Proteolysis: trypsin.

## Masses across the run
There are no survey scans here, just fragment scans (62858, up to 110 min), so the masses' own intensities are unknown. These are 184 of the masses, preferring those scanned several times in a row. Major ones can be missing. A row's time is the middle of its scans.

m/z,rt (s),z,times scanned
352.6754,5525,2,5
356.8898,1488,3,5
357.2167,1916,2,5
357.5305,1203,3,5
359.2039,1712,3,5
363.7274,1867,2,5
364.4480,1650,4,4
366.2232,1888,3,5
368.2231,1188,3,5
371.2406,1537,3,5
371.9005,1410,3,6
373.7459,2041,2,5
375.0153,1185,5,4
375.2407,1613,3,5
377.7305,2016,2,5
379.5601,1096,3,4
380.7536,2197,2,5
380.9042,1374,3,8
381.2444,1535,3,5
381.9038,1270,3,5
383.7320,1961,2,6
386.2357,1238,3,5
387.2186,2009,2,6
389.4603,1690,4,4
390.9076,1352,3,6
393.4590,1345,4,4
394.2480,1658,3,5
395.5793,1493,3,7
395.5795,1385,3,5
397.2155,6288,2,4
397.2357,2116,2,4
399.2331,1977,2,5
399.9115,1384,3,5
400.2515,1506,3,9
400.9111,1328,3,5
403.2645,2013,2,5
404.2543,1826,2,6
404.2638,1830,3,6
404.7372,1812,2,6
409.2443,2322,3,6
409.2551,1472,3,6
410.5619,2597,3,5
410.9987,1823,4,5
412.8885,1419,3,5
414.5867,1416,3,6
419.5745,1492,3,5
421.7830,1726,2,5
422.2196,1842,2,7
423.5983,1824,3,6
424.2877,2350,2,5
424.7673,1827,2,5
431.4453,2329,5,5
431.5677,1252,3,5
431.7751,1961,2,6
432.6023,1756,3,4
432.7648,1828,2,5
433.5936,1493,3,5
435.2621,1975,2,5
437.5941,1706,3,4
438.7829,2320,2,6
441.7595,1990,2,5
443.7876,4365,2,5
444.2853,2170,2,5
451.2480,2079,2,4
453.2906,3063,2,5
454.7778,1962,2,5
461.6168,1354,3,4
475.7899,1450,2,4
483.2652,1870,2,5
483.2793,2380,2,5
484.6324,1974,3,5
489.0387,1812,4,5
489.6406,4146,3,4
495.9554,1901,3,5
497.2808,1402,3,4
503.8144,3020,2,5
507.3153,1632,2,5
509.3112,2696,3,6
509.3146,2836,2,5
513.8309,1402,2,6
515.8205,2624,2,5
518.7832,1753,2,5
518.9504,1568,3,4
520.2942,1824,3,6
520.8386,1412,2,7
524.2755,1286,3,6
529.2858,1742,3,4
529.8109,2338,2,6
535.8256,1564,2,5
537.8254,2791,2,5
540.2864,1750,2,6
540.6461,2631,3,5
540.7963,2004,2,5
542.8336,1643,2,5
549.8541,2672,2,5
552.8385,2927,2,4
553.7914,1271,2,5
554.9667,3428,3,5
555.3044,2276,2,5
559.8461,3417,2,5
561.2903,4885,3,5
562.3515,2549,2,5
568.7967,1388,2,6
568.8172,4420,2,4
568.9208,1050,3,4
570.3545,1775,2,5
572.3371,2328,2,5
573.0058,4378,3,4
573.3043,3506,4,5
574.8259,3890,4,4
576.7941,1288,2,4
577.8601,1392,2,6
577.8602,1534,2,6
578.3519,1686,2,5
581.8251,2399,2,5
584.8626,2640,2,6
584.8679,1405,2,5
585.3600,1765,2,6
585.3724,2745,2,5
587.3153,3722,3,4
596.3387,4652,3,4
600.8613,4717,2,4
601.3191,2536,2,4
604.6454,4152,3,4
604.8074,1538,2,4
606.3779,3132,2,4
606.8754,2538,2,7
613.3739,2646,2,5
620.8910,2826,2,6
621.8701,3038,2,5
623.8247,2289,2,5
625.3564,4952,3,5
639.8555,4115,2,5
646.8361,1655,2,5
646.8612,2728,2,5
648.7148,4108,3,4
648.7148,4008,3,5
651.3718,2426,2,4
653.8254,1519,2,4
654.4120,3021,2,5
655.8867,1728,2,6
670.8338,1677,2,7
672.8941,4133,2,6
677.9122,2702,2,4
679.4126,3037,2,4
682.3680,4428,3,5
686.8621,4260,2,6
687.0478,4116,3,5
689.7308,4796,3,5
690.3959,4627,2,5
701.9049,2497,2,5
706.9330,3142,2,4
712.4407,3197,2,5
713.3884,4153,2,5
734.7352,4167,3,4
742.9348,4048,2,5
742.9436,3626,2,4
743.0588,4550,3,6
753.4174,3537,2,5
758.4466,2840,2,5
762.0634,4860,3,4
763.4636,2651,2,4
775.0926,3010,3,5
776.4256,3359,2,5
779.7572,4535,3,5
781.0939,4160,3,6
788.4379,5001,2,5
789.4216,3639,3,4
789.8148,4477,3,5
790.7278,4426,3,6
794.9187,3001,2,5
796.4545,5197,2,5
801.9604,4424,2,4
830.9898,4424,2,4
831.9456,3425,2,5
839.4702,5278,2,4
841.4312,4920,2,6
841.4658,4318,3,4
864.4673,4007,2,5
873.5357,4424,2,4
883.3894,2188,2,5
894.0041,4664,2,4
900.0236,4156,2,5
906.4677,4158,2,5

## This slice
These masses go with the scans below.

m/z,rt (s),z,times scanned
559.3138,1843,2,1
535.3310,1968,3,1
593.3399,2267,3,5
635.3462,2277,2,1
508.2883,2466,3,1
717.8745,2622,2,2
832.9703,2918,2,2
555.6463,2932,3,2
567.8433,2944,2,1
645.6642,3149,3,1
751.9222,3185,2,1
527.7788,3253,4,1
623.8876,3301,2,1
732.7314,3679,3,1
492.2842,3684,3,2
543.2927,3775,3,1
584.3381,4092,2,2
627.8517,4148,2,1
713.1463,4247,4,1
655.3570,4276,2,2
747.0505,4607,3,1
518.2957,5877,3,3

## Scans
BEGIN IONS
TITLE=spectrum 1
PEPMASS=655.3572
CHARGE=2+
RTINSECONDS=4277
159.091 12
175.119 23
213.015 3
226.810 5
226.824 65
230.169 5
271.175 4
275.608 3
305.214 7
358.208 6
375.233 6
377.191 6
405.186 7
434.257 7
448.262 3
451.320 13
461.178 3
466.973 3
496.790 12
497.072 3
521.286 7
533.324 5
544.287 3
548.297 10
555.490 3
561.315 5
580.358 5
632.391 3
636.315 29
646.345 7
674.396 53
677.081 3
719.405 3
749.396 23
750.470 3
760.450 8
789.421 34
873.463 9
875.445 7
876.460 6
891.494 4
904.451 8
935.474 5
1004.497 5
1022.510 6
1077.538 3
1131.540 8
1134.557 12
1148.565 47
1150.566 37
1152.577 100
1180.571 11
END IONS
Peak labels:
- y1, 175.12
- y3, 375.23
- y4, 561.32
- y5, 674.40
- y6, 789.42
- y7, 904.45
- b2, 521.29
- b3, 636.32
- b4, 749.40
- b5, 935.47
- b6, 1022.51
- y2-NH3, 271.18
- y3-NH3, 358.21
- y4-NH3, 544.29
- b6-H2O, 1004.50
- precursor-H2O²⁺, 646.35
- immonium W, 159.09
- cleaved tag, 305.21
Peptide: [TMTpro]-TDDLWSLR (near certain, 99%)

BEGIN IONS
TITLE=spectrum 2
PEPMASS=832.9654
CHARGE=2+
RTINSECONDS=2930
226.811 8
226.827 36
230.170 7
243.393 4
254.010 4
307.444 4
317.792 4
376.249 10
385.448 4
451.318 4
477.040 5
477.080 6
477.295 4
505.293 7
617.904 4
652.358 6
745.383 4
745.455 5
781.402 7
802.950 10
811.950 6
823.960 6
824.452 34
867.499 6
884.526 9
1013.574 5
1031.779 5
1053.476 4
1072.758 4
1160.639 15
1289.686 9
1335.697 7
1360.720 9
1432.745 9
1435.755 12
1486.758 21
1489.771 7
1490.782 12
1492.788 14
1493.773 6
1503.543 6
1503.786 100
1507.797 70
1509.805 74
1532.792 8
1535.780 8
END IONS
Peak labels:
- y4, 884.53
- y5, 1013.57
- y6, 1160.64
- y7, 1289.69
- b1, 376.25
- b2, 505.29
- b3, 652.36
- b4, 781.40
- y4-NH3, 867.50
- a2, 477.30
- precursor-H2O²⁺, 823.96
- precursor-NH3²⁺, 824.45
Peptide: [TMTpro]-AEFENYK[TMTpro]R (near certain, 98%)

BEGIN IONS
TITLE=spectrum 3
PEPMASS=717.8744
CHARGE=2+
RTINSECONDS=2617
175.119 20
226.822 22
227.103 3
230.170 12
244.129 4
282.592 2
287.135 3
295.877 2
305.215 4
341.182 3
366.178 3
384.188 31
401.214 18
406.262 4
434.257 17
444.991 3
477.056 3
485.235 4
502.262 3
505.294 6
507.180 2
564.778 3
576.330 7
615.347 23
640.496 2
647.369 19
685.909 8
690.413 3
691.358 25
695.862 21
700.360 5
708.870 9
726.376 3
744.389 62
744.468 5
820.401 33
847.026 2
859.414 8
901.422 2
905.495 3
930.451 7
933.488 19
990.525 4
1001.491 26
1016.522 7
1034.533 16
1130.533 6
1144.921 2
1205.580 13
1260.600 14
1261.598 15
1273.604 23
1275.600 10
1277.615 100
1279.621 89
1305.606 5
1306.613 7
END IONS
Peak labels:
- y1, 175.12
- y3, 401.21
- y4, 502.26
- y5, 615.35
- y6, 744.39
- y7, 859.41
- y8, 930.45
- y9, 1001.49
- b1, 434.26
- b2, 505.29
- b3, 576.33
- b4, 691.36
- b5, 820.40
- b6, 933.49
- b7, 1034.53
- y2-NH3, 287.14
- y3-NH3, 384.19
- y4-NH3, 485.24
- y6-H2O, 726.38
- b7-H2O, 1016.52
- a1, 406.26
- a6, 905.50
- precursor-H2O²⁺, 708.87
- int(PE), 227.10
- cleaved tag, 305.22
Peptide: [TMTpro]-EAADELTPER (near certain, 99%)

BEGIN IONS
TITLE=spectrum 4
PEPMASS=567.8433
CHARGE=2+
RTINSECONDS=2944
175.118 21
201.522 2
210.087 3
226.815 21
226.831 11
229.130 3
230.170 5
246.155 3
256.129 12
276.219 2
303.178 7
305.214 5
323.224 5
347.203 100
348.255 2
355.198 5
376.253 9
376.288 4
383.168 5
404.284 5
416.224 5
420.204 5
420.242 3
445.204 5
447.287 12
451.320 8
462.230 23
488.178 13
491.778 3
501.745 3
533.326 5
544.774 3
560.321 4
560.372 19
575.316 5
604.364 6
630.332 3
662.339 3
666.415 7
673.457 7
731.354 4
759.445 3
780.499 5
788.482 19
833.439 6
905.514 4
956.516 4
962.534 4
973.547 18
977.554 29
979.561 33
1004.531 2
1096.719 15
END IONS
Peak labels:
- y1, 175.12
- y2, 246.16
- y3, 347.20
- y4, 462.23
- y5, 575.32
- b1, 376.25
- b2, 447.29
- b3, 560.37
- b4, 673.46
- b5, 788.48
- y2-NH3, 229.13
- y4-NH3, 445.20
- a1, 348.26
- cleaved tag, 305.21
Peptide: [TMTpro]-AAILN[Deamidated]TAR (near certain, 99%)

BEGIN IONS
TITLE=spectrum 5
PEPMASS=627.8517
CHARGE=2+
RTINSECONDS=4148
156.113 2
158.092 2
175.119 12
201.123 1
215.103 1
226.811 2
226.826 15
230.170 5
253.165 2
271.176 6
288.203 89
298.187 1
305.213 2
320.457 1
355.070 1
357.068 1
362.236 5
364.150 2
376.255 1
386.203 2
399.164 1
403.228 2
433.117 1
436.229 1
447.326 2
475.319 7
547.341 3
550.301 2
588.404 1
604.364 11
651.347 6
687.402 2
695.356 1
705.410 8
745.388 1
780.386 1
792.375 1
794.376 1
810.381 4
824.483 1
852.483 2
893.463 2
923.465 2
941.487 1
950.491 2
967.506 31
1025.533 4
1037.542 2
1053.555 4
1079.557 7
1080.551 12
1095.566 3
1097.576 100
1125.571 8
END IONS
Peak labels:
- y1, 175.12
- y2, 288.20
- y3, 403.23
- y4, 550.30
- y5, 651.35
- y6, 780.39
- b1, 362.24
- b2, 475.32
- b3, 604.36
- b4, 705.41
- b5, 852.48
- b6, 967.51
- y1-NH3, 158.09
- y2-NH3, 271.18
- y3-NH3, 386.20
- b4-H2O, 687.40
- a2, 447.33
- a5, 824.48
- int(TFD), 364.15
- cleaved tag, 305.21
Peptide: [TMTpro]-GLQ[Deamidated]TFDLR (near certain, 99%)

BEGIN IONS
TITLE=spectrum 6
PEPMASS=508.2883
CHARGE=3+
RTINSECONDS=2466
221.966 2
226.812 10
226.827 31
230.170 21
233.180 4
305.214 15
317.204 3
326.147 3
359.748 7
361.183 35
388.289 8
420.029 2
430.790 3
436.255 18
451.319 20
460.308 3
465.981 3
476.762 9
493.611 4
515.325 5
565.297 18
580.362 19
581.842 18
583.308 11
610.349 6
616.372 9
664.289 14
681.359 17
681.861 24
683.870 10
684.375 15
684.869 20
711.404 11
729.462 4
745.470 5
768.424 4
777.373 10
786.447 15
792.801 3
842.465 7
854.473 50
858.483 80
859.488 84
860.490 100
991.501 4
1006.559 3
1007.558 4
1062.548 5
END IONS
Peak labels:
- y3, 361.18
- y6, 664.29
- y7, 777.37
- y9, 991.50
- y10, 1062.55
- b3²⁺, 317.20
- b8²⁺, 581.84
- b9²⁺, 610.35
- b2-NH3, 515.33
- b3-NH3, 616.37
- b4-NH3, 729.46
- cleaved tag, 305.21
Peptide: [TMTpro]-RATILSTDGER (very likely, 90%)

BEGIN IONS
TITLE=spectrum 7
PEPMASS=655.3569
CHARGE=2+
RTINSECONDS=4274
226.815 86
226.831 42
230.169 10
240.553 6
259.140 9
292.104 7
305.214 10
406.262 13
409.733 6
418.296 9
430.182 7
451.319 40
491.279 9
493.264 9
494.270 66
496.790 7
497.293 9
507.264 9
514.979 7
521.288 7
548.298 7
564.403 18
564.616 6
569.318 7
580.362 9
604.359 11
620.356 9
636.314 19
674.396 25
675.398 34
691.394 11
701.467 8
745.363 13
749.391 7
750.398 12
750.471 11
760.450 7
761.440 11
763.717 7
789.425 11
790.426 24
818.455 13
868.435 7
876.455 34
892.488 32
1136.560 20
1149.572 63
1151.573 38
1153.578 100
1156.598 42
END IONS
Same precursor as scan 1 and at about the same time. Recurring here: that scan's b2, b3, b4, y5 and y6.
Peak labels:
- y5, 674.40
- y6, 789.43
- b1, 406.26
- b2, 521.29
- b3, 636.31
- b4, 749.39
- cleaved tag, 305.21
Peptide: [TMTpro]-TDDLWSLR (very likely, 90%)

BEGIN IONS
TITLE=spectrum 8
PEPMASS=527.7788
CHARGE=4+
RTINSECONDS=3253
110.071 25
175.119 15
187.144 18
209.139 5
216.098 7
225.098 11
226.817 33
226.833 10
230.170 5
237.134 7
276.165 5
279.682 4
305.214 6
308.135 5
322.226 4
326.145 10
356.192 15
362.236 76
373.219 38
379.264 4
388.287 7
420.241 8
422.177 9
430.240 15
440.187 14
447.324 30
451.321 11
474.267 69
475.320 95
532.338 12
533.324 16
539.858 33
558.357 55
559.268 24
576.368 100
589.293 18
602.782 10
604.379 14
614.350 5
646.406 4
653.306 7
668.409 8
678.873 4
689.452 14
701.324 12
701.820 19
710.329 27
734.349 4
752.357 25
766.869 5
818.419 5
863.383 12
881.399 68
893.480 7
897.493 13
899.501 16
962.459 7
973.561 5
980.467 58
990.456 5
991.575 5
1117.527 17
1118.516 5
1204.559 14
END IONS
Peak labels:
- y1, 175.12
- y2, 276.17
- y3, 373.22
- y4, 474.27
- y5, 589.29
- y6, 752.36
- y7, 881.40
- y8, 980.47
- y9, 1117.53
- y9²⁺, 559.27
- y10, 1204.56
- y10²⁺, 602.78
- y11²⁺, 653.31
- y12²⁺, 710.33
- y13²⁺, 766.87
- b1, 362.24
- b2, 475.32
- b3, 576.37
- b4, 689.45
- b7, 991.58
- b9²⁺, 614.35
- b10²⁺, 678.87
- y3-NH3, 356.19
- y6-H2O, 734.35
- y7-H2O, 863.38
- y8-H2O, 962.46
- y12-H2O²⁺, 701.32
- y12-NH3²⁺, 701.82
- b3-H2O, 558.36
- b7-H2O, 973.56
- a2, 447.32
- int(HV-CO), 209.14
- int(NT), 216.10
- int(SH), 225.10
- int(HV), 237.13
- int(TSH-H2O), 308.14
- int(TSH), 326.15
- int(NTSH), 440.19
- immonium H, 110.07
- cleaved tag, 305.21
Peptide: [TMTpro]-GITINTSHVEYDTPTR (near certain, 99%)

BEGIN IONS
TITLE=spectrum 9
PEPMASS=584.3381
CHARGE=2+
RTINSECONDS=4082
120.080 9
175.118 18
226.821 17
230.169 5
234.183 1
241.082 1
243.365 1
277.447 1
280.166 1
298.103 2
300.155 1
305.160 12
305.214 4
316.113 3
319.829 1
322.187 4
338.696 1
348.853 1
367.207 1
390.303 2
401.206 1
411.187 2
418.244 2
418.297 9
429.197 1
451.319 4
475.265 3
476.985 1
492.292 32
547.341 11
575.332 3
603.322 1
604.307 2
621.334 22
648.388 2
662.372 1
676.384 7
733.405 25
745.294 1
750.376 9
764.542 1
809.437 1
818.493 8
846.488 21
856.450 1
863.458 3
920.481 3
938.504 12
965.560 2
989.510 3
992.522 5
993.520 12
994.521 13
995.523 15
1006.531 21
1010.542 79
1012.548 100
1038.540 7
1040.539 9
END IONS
Peak labels:
- y1, 175.12
- y2, 322.19
- y4, 492.29
- y5, 621.33
- y6, 750.38
- b1, 418.30
- b2, 547.34
- b3, 676.38
- b4, 733.41
- b5, 846.49
- y2-NH3, 305.16
- y3-NH3, 418.24
- y4-NH3, 475.27
- y5-H2O, 603.32
- y5-NH3, 604.31
- a1, 390.30
- a3, 648.39
- a5, 818.49
- precursor-H2O²⁺, 575.33
- int(EEG-H2O), 298.10
- int(EGL), 300.16
- int(EEG), 316.11
- int(EEGL), 429.20
- immonium F, 120.08
- cleaved tag, 305.21
Peptide: [TMTpro]-IEEGLFR (near certain, 99%)

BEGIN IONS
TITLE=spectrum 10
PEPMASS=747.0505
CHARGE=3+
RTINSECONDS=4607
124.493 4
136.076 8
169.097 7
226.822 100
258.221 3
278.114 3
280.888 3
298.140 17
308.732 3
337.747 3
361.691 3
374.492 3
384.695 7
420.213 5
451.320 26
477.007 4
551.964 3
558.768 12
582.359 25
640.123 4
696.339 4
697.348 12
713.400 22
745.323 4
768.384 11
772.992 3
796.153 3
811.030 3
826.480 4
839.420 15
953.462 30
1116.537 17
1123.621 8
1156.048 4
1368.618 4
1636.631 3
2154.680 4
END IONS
Peak labels:
- y1, 451.32
- y2, 582.36
- y3, 713.40
- y4, 826.48
- y7, 1123.62
- b3, 697.35
- b4, 768.38
- b5, 839.42
- b6, 953.46
- b7, 1116.54
- int(PA), 169.10
- int(NY), 278.11
- int(PAE), 298.14
- immonium Y, 136.08
Peptide: [TMTpro]-YNDAANYPAEIMMK[TMTpro] (near certain, 99%)

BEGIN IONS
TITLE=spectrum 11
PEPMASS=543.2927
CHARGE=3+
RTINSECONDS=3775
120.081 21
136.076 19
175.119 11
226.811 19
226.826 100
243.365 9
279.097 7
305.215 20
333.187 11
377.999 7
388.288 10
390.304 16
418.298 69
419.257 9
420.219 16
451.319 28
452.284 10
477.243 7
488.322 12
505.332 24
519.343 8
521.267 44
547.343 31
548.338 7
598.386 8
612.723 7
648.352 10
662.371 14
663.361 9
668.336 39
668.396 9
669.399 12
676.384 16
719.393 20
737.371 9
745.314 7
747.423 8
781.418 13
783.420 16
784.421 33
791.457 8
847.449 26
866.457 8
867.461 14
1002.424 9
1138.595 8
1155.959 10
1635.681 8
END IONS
Peak labels:
- y1, 175.12
- y3, 333.19
- y4, 420.22
- y5, 521.27
- y6, 668.34
- y7, 781.42
- b1, 418.30
- b2, 547.34
- b3, 662.37
- b4, 719.39
- b5, 847.45
- a1, 390.30
- a2, 519.34
- immonium F, 120.08
- cleaved tag, 305.22
Peptide: [TMTpro]-IEN[Deamidated]GQLFTSGTR (near certain, 99%)

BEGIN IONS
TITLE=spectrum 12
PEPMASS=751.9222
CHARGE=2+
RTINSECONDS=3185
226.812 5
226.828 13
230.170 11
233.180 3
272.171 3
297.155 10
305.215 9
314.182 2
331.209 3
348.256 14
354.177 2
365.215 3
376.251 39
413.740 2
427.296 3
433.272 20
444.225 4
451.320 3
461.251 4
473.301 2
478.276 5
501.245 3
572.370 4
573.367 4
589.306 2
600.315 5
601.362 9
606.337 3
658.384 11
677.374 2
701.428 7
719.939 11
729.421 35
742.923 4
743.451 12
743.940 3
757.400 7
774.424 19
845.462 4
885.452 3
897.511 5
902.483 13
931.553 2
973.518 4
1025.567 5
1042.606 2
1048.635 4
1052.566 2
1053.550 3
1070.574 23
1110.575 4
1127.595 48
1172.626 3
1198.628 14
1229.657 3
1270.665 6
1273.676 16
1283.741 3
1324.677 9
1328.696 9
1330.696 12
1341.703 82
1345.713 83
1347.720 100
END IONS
Peak labels:
- y3, 331.21
- y4, 478.28
- y5, 606.34
- y6, 677.37
- y7, 774.42
- y8, 845.46
- y9, 902.48
- y10, 973.52
- y11, 1070.57
- y12, 1127.60
- b1, 376.25
- b2, 433.27
- b4, 601.36
- b5, 658.38
- b6, 729.42
- b8, 897.51
- b9, 1025.57
- b11, 1229.66
- y3-NH3, 314.18
- y4-NH3, 461.25
- y5-NH3, 589.31
- y7-NH3, 757.40
- y9-NH3, 885.45
- y11-NH3, 1053.55
- y12-NH3, 1110.58
- a1, 348.26
- a4, 573.37
- a6, 701.43
- precursor-H2O²⁺, 742.92
- int(PAQ), 297.16
- int(PAQF), 444.23
- int(PAQFG), 501.25
- int(PAQFGV), 600.32
- cleaved tag, 305.22
Peptide: [TMTpro]-AGPAGAPAQFGVR (near certain, 99%)

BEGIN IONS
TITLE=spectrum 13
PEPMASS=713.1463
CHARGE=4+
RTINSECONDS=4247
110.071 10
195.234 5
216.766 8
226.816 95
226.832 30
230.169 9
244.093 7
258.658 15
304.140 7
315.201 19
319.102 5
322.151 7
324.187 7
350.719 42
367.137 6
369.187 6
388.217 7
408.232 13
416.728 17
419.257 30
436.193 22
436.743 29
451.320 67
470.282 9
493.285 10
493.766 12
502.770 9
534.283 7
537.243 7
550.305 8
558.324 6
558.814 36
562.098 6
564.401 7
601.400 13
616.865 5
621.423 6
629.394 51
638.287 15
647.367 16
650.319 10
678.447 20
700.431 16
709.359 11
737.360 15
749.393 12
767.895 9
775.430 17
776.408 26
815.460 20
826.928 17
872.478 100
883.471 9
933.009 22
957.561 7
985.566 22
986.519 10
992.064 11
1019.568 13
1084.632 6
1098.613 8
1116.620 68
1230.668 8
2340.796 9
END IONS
Peak labels:
- y1, 451.32
- y2, 564.40
- y3, 621.42
- y4, 678.45
- y7, 1019.57
- y8, 1116.62
- y8²⁺, 558.81
- y9, 1230.67
- y12²⁺, 776.41
- y13²⁺, 826.93
- y14²⁺, 883.47
- y15²⁺, 933.01
- b2, 419.26
- b4, 629.39
- b5, 700.43
- b6, 815.46
- b7, 872.48
- b8, 985.57
- b9, 1084.63
- y8-H2O, 1098.61
- y8-NH3²⁺, 550.31
- y12-NH3²⁺, 767.90
- a4, 601.40
- int(ADG), 244.09
- int(PSH-H2O), 304.14
- int(PSH), 322.15
- int(PSHN), 436.19
- immonium H, 110.07
Peptide: [TMTpro]-GGPLADGIVITPSHNPPEDGGIK[TMTpro] (near certain, 99%)

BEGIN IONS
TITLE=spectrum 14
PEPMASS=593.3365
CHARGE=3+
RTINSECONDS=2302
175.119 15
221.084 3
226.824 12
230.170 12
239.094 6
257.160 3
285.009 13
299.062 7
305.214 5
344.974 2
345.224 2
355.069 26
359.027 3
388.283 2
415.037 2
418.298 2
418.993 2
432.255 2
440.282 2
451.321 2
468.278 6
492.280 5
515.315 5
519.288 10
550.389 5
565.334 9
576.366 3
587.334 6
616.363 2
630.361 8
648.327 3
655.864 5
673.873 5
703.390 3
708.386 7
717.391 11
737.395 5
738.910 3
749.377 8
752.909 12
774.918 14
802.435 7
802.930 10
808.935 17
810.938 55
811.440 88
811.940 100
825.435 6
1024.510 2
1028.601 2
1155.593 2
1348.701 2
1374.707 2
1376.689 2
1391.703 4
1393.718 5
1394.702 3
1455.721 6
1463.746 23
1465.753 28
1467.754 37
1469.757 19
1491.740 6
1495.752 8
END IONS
Peak labels:
- y1, 175.12
- y3, 345.22
- y4, 432.26
- y5, 519.29
- y6, 648.33
- y7, 749.38
- y9²⁺, 655.86
- b1, 468.28
- b3²⁺, 515.32
- b5²⁺, 630.36
- b6²⁺, 673.87
- b7²⁺, 717.39
- b8²⁺, 752.91
- b9²⁺, 802.44
- y2-NH3, 257.16
- b7-H2O²⁺, 708.39
- a1, 440.28
- precursor-H2O³⁺, 587.33
- cleaved tag, 305.21
- b9²⁺ isotope, 802.93
Peptide: [TMTpro]-YK[TMTpro]ETESSAVR (near certain, 99%)

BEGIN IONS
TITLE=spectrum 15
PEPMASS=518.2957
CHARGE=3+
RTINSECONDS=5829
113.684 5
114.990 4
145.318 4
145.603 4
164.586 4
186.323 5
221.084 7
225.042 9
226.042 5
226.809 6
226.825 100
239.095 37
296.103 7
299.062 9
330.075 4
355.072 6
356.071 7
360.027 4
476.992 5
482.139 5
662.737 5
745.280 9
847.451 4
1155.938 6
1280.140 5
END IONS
Peak labels: no ion series assigned
Peptide: none found

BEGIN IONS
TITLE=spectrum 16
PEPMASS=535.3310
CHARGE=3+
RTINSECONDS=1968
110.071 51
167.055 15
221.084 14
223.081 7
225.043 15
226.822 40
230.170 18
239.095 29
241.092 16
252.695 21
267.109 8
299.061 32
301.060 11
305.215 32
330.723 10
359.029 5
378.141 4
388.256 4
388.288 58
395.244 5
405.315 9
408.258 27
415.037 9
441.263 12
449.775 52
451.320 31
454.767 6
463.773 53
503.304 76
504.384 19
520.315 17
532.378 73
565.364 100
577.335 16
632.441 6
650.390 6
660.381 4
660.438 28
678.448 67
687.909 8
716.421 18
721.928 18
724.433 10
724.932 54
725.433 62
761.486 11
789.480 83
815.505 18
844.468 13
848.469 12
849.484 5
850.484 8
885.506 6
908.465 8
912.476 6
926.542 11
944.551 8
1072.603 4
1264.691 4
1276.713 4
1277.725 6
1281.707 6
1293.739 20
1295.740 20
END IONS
Peak labels:
- y1, 451.32
- y2, 565.36
- y3, 678.45
- y4, 815.51
- y4²⁺, 408.26
- y5, 944.55
- y6, 1072.60
- b2, 532.38
- b3, 660.44
- b3²⁺, 330.72
- b4, 789.48
- b4²⁺, 395.24
- b5, 926.54
- b5²⁺, 463.77
- b6²⁺, 520.32
- b7²⁺, 577.34
- b5-H2O²⁺, 454.77
- a1, 405.32
- a2, 504.38
- a3, 632.44
- a4, 761.49
- int(EH), 267.11
- immonium H, 110.07
- cleaved tag, 305.22
Peptide: K[TMTpro]VQEHLNK[TMTpro] (likely, 80%); [TMTpro]-KVQEHLNK[TMTpro] (long shot, 10%)

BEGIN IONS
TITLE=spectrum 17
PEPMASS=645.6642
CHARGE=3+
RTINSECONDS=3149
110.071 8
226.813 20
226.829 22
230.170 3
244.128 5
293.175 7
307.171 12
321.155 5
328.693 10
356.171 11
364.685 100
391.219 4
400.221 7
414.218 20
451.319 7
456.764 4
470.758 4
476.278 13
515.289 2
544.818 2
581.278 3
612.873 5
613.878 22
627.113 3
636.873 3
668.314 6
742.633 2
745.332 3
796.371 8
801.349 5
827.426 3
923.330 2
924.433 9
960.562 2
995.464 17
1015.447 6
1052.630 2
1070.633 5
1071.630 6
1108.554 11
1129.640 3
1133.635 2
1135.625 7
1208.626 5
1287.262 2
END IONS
Peak labels:
- y4, 581.28
- y5, 668.31
- y6, 796.37
- y7, 924.43
- y8, 995.46
- y9, 1108.55
- b2, 476.28
- b3²⁺, 307.17
- b4²⁺, 364.69
- b5, 827.43
- b5²⁺, 414.22
- b6²⁺, 470.76
- y2-NH3, 321.16
- b4-NH3²⁺, 356.17
- immonium H, 110.07
Peptide: [TMTpro]-GNHDVLAQQSGWYR (near certain, 99%)

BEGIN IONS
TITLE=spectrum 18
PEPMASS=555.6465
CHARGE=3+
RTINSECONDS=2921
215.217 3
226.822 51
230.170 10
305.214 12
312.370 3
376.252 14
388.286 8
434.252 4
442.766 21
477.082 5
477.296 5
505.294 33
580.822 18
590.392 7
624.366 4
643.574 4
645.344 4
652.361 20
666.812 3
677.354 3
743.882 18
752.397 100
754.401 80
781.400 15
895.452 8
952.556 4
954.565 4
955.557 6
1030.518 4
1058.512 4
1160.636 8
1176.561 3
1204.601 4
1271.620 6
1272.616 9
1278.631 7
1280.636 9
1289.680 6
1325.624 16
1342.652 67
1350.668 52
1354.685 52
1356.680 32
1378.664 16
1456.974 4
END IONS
Same neutral mass as scan 2, at another charge and at about the same time. Shared peaks include that scan's b1, b2, b3, b4, y6 and y7.
Peak labels:
- y4²⁺, 442.77
- y6, 1160.64
- y6²⁺, 580.82
- y7, 1289.68
- y7²⁺, 645.34
- b1, 376.25
- b2, 505.29
- b3, 652.36
- b4, 781.40
- b5, 895.45
- b6, 1058.51
- y2-NH3, 590.39
- y4-NH3²⁺, 434.25
- a2, 477.30
- a3, 624.37
- a6, 1030.52
- cleaved tag, 305.21
Peptide: [TMTpro]-AEFENYK[TMTpro]R (near certain, 99%)

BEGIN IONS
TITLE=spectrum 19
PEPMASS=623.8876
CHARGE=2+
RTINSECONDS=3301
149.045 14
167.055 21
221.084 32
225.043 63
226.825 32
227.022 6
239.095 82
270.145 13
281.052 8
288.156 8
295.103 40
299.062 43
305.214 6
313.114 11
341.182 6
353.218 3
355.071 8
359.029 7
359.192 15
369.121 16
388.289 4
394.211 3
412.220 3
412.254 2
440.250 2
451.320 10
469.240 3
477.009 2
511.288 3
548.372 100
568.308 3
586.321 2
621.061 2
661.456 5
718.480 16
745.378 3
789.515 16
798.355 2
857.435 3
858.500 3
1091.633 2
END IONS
Peak labels:
- y1, 451.32
- y2, 548.37
- y3, 661.46
- y4, 718.48
- y5, 789.52
- b3, 288.16
- b4, 359.19
- b7, 586.32
- b3-H2O, 270.15
- b4-H2O, 341.18
- b5-H2O, 440.25
- b6-H2O, 511.29
- b7-H2O, 568.31
- cleaved tag, 305.21
Peptide: STVAVAGLPK[TMTpro] (near certain, 99%)

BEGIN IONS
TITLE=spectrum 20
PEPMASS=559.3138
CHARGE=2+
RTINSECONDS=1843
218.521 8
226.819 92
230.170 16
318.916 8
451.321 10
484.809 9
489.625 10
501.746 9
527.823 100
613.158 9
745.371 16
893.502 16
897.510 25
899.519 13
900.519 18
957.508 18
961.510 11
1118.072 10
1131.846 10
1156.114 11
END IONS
Peak labels: no ion series assigned
Peptide: not identified

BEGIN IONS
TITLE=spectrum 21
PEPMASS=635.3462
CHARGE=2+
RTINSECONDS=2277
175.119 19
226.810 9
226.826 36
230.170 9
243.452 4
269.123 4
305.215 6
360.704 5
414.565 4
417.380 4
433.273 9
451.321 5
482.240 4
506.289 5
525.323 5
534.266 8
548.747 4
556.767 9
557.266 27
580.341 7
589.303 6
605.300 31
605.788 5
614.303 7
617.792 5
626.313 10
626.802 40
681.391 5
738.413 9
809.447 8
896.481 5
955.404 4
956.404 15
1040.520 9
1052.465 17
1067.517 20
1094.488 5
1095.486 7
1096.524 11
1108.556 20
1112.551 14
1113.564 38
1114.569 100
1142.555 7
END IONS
Peak labels:
- y1, 175.12
- y6, 589.30
- b2, 433.27
- b3, 580.34
- b4, 681.39
- b5, 738.41
- b6, 809.45
- b7, 896.48
- cleaved tag, 305.22
Peptide: [TMTpro]-GAFTGASAQR (very likely, 90%)

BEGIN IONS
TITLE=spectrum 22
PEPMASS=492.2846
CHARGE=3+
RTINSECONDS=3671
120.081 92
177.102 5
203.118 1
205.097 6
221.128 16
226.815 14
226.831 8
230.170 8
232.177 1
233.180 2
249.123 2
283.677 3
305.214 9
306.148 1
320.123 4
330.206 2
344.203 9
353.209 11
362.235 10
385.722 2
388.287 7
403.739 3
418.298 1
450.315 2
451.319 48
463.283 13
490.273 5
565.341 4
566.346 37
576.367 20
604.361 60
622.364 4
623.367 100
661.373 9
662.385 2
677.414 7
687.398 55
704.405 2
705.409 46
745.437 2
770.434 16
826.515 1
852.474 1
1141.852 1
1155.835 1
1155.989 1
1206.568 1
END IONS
Peak labels:
- y1, 451.32
- y2, 566.35
- y2²⁺, 283.68
- y3, 623.37
- y4, 770.43
- y4²⁺, 385.72
- b1, 362.24
- b3, 604.36
- b4, 705.41
- b5, 852.47
- b4-H2O, 687.40
- a2, 463.28
- a3, 576.37
- a4, 677.41
- int(FG-CO), 177.10
- int(FG), 205.10
- int(TF-CO), 221.13
- int(TF), 249.12
- int(FGD), 320.12
- immonium F, 120.08
- cleaved tag, 305.21
Peptide: [TMTpro]-GEITFGDK[TMTpro] (near certain, 99%)

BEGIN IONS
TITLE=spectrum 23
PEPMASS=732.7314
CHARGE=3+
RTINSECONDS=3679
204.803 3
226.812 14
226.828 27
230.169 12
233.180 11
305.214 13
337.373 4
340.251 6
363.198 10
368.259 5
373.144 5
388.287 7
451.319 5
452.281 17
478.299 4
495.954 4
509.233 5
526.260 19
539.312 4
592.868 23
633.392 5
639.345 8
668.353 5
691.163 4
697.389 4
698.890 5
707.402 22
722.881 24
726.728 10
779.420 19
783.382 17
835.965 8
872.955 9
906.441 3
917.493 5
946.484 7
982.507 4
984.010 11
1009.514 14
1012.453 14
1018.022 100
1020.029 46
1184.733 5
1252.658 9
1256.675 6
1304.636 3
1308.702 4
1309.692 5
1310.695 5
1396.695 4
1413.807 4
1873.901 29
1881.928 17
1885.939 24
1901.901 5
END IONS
Peak labels:
- y3, 363.20
- y4, 526.26
- y5, 639.35
- y7, 1184.73
- y7²⁺, 592.87
- y9, 1413.81
- y9²⁺, 707.40
- y12²⁺, 872.96
- b1, 452.28
- b2, 539.31
- b3, 668.35
- b4, 783.38
- b6, 1012.45
- b7²⁺, 722.88
- b8²⁺, 779.42
- b9²⁺, 835.97
- b10²⁺, 917.49
- y4-NH3, 509.23
- y9-NH3²⁺, 698.89
- precursor-H2O³⁺, 726.73
- cleaved tag, 305.21
Peptide: [TMTpro]-FSEDNDK[TMTpro]LIYTSR (near certain, 99%)

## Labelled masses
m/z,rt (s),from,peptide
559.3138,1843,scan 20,unassigned
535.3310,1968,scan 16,K[TMTpro]VQEHLNK[TMTpro] (site uncertain)
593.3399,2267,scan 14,[TMTpro]-YK[TMTpro]ETESSAVR
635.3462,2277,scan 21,[TMTpro]-GAFTGASAQR
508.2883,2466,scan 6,[TMTpro]-RATILSTDGER
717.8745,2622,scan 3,[TMTpro]-EAADELTPER
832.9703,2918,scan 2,[TMTpro]-AEFENYK[TMTpro]R
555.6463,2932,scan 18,[TMTpro]-AEFENYK[TMTpro]R
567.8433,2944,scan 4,[TMTpro]-AAILN[Deamidated]TAR
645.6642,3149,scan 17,[TMTpro]-GNHDVLAQQSGWYR
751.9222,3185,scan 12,[TMTpro]-AGPAGAPAQFGVR
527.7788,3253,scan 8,[TMTpro]-GITINTSHVEYDTPTR
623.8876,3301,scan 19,STVAVAGLPK[TMTpro]
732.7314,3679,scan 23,[TMTpro]-FSEDNDK[TMTpro]LIYTSR
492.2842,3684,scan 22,[TMTpro]-GEITFGDK[TMTpro]
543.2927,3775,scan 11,[TMTpro]-IEN[Deamidated]GQLFTSGTR
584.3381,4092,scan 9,[TMTpro]-IEEGLFR
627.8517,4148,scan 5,[TMTpro]-GLQ[Deamidated]TFDLR
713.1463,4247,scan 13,[TMTpro]-GGPLADGIVITPSHNPPEDGGIK[TMTpro]
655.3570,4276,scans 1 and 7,[TMTpro]-TDDLWSLR
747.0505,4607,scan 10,[TMTpro]-YNDAANYPAEIMMK[TMTpro]
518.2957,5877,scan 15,unassigned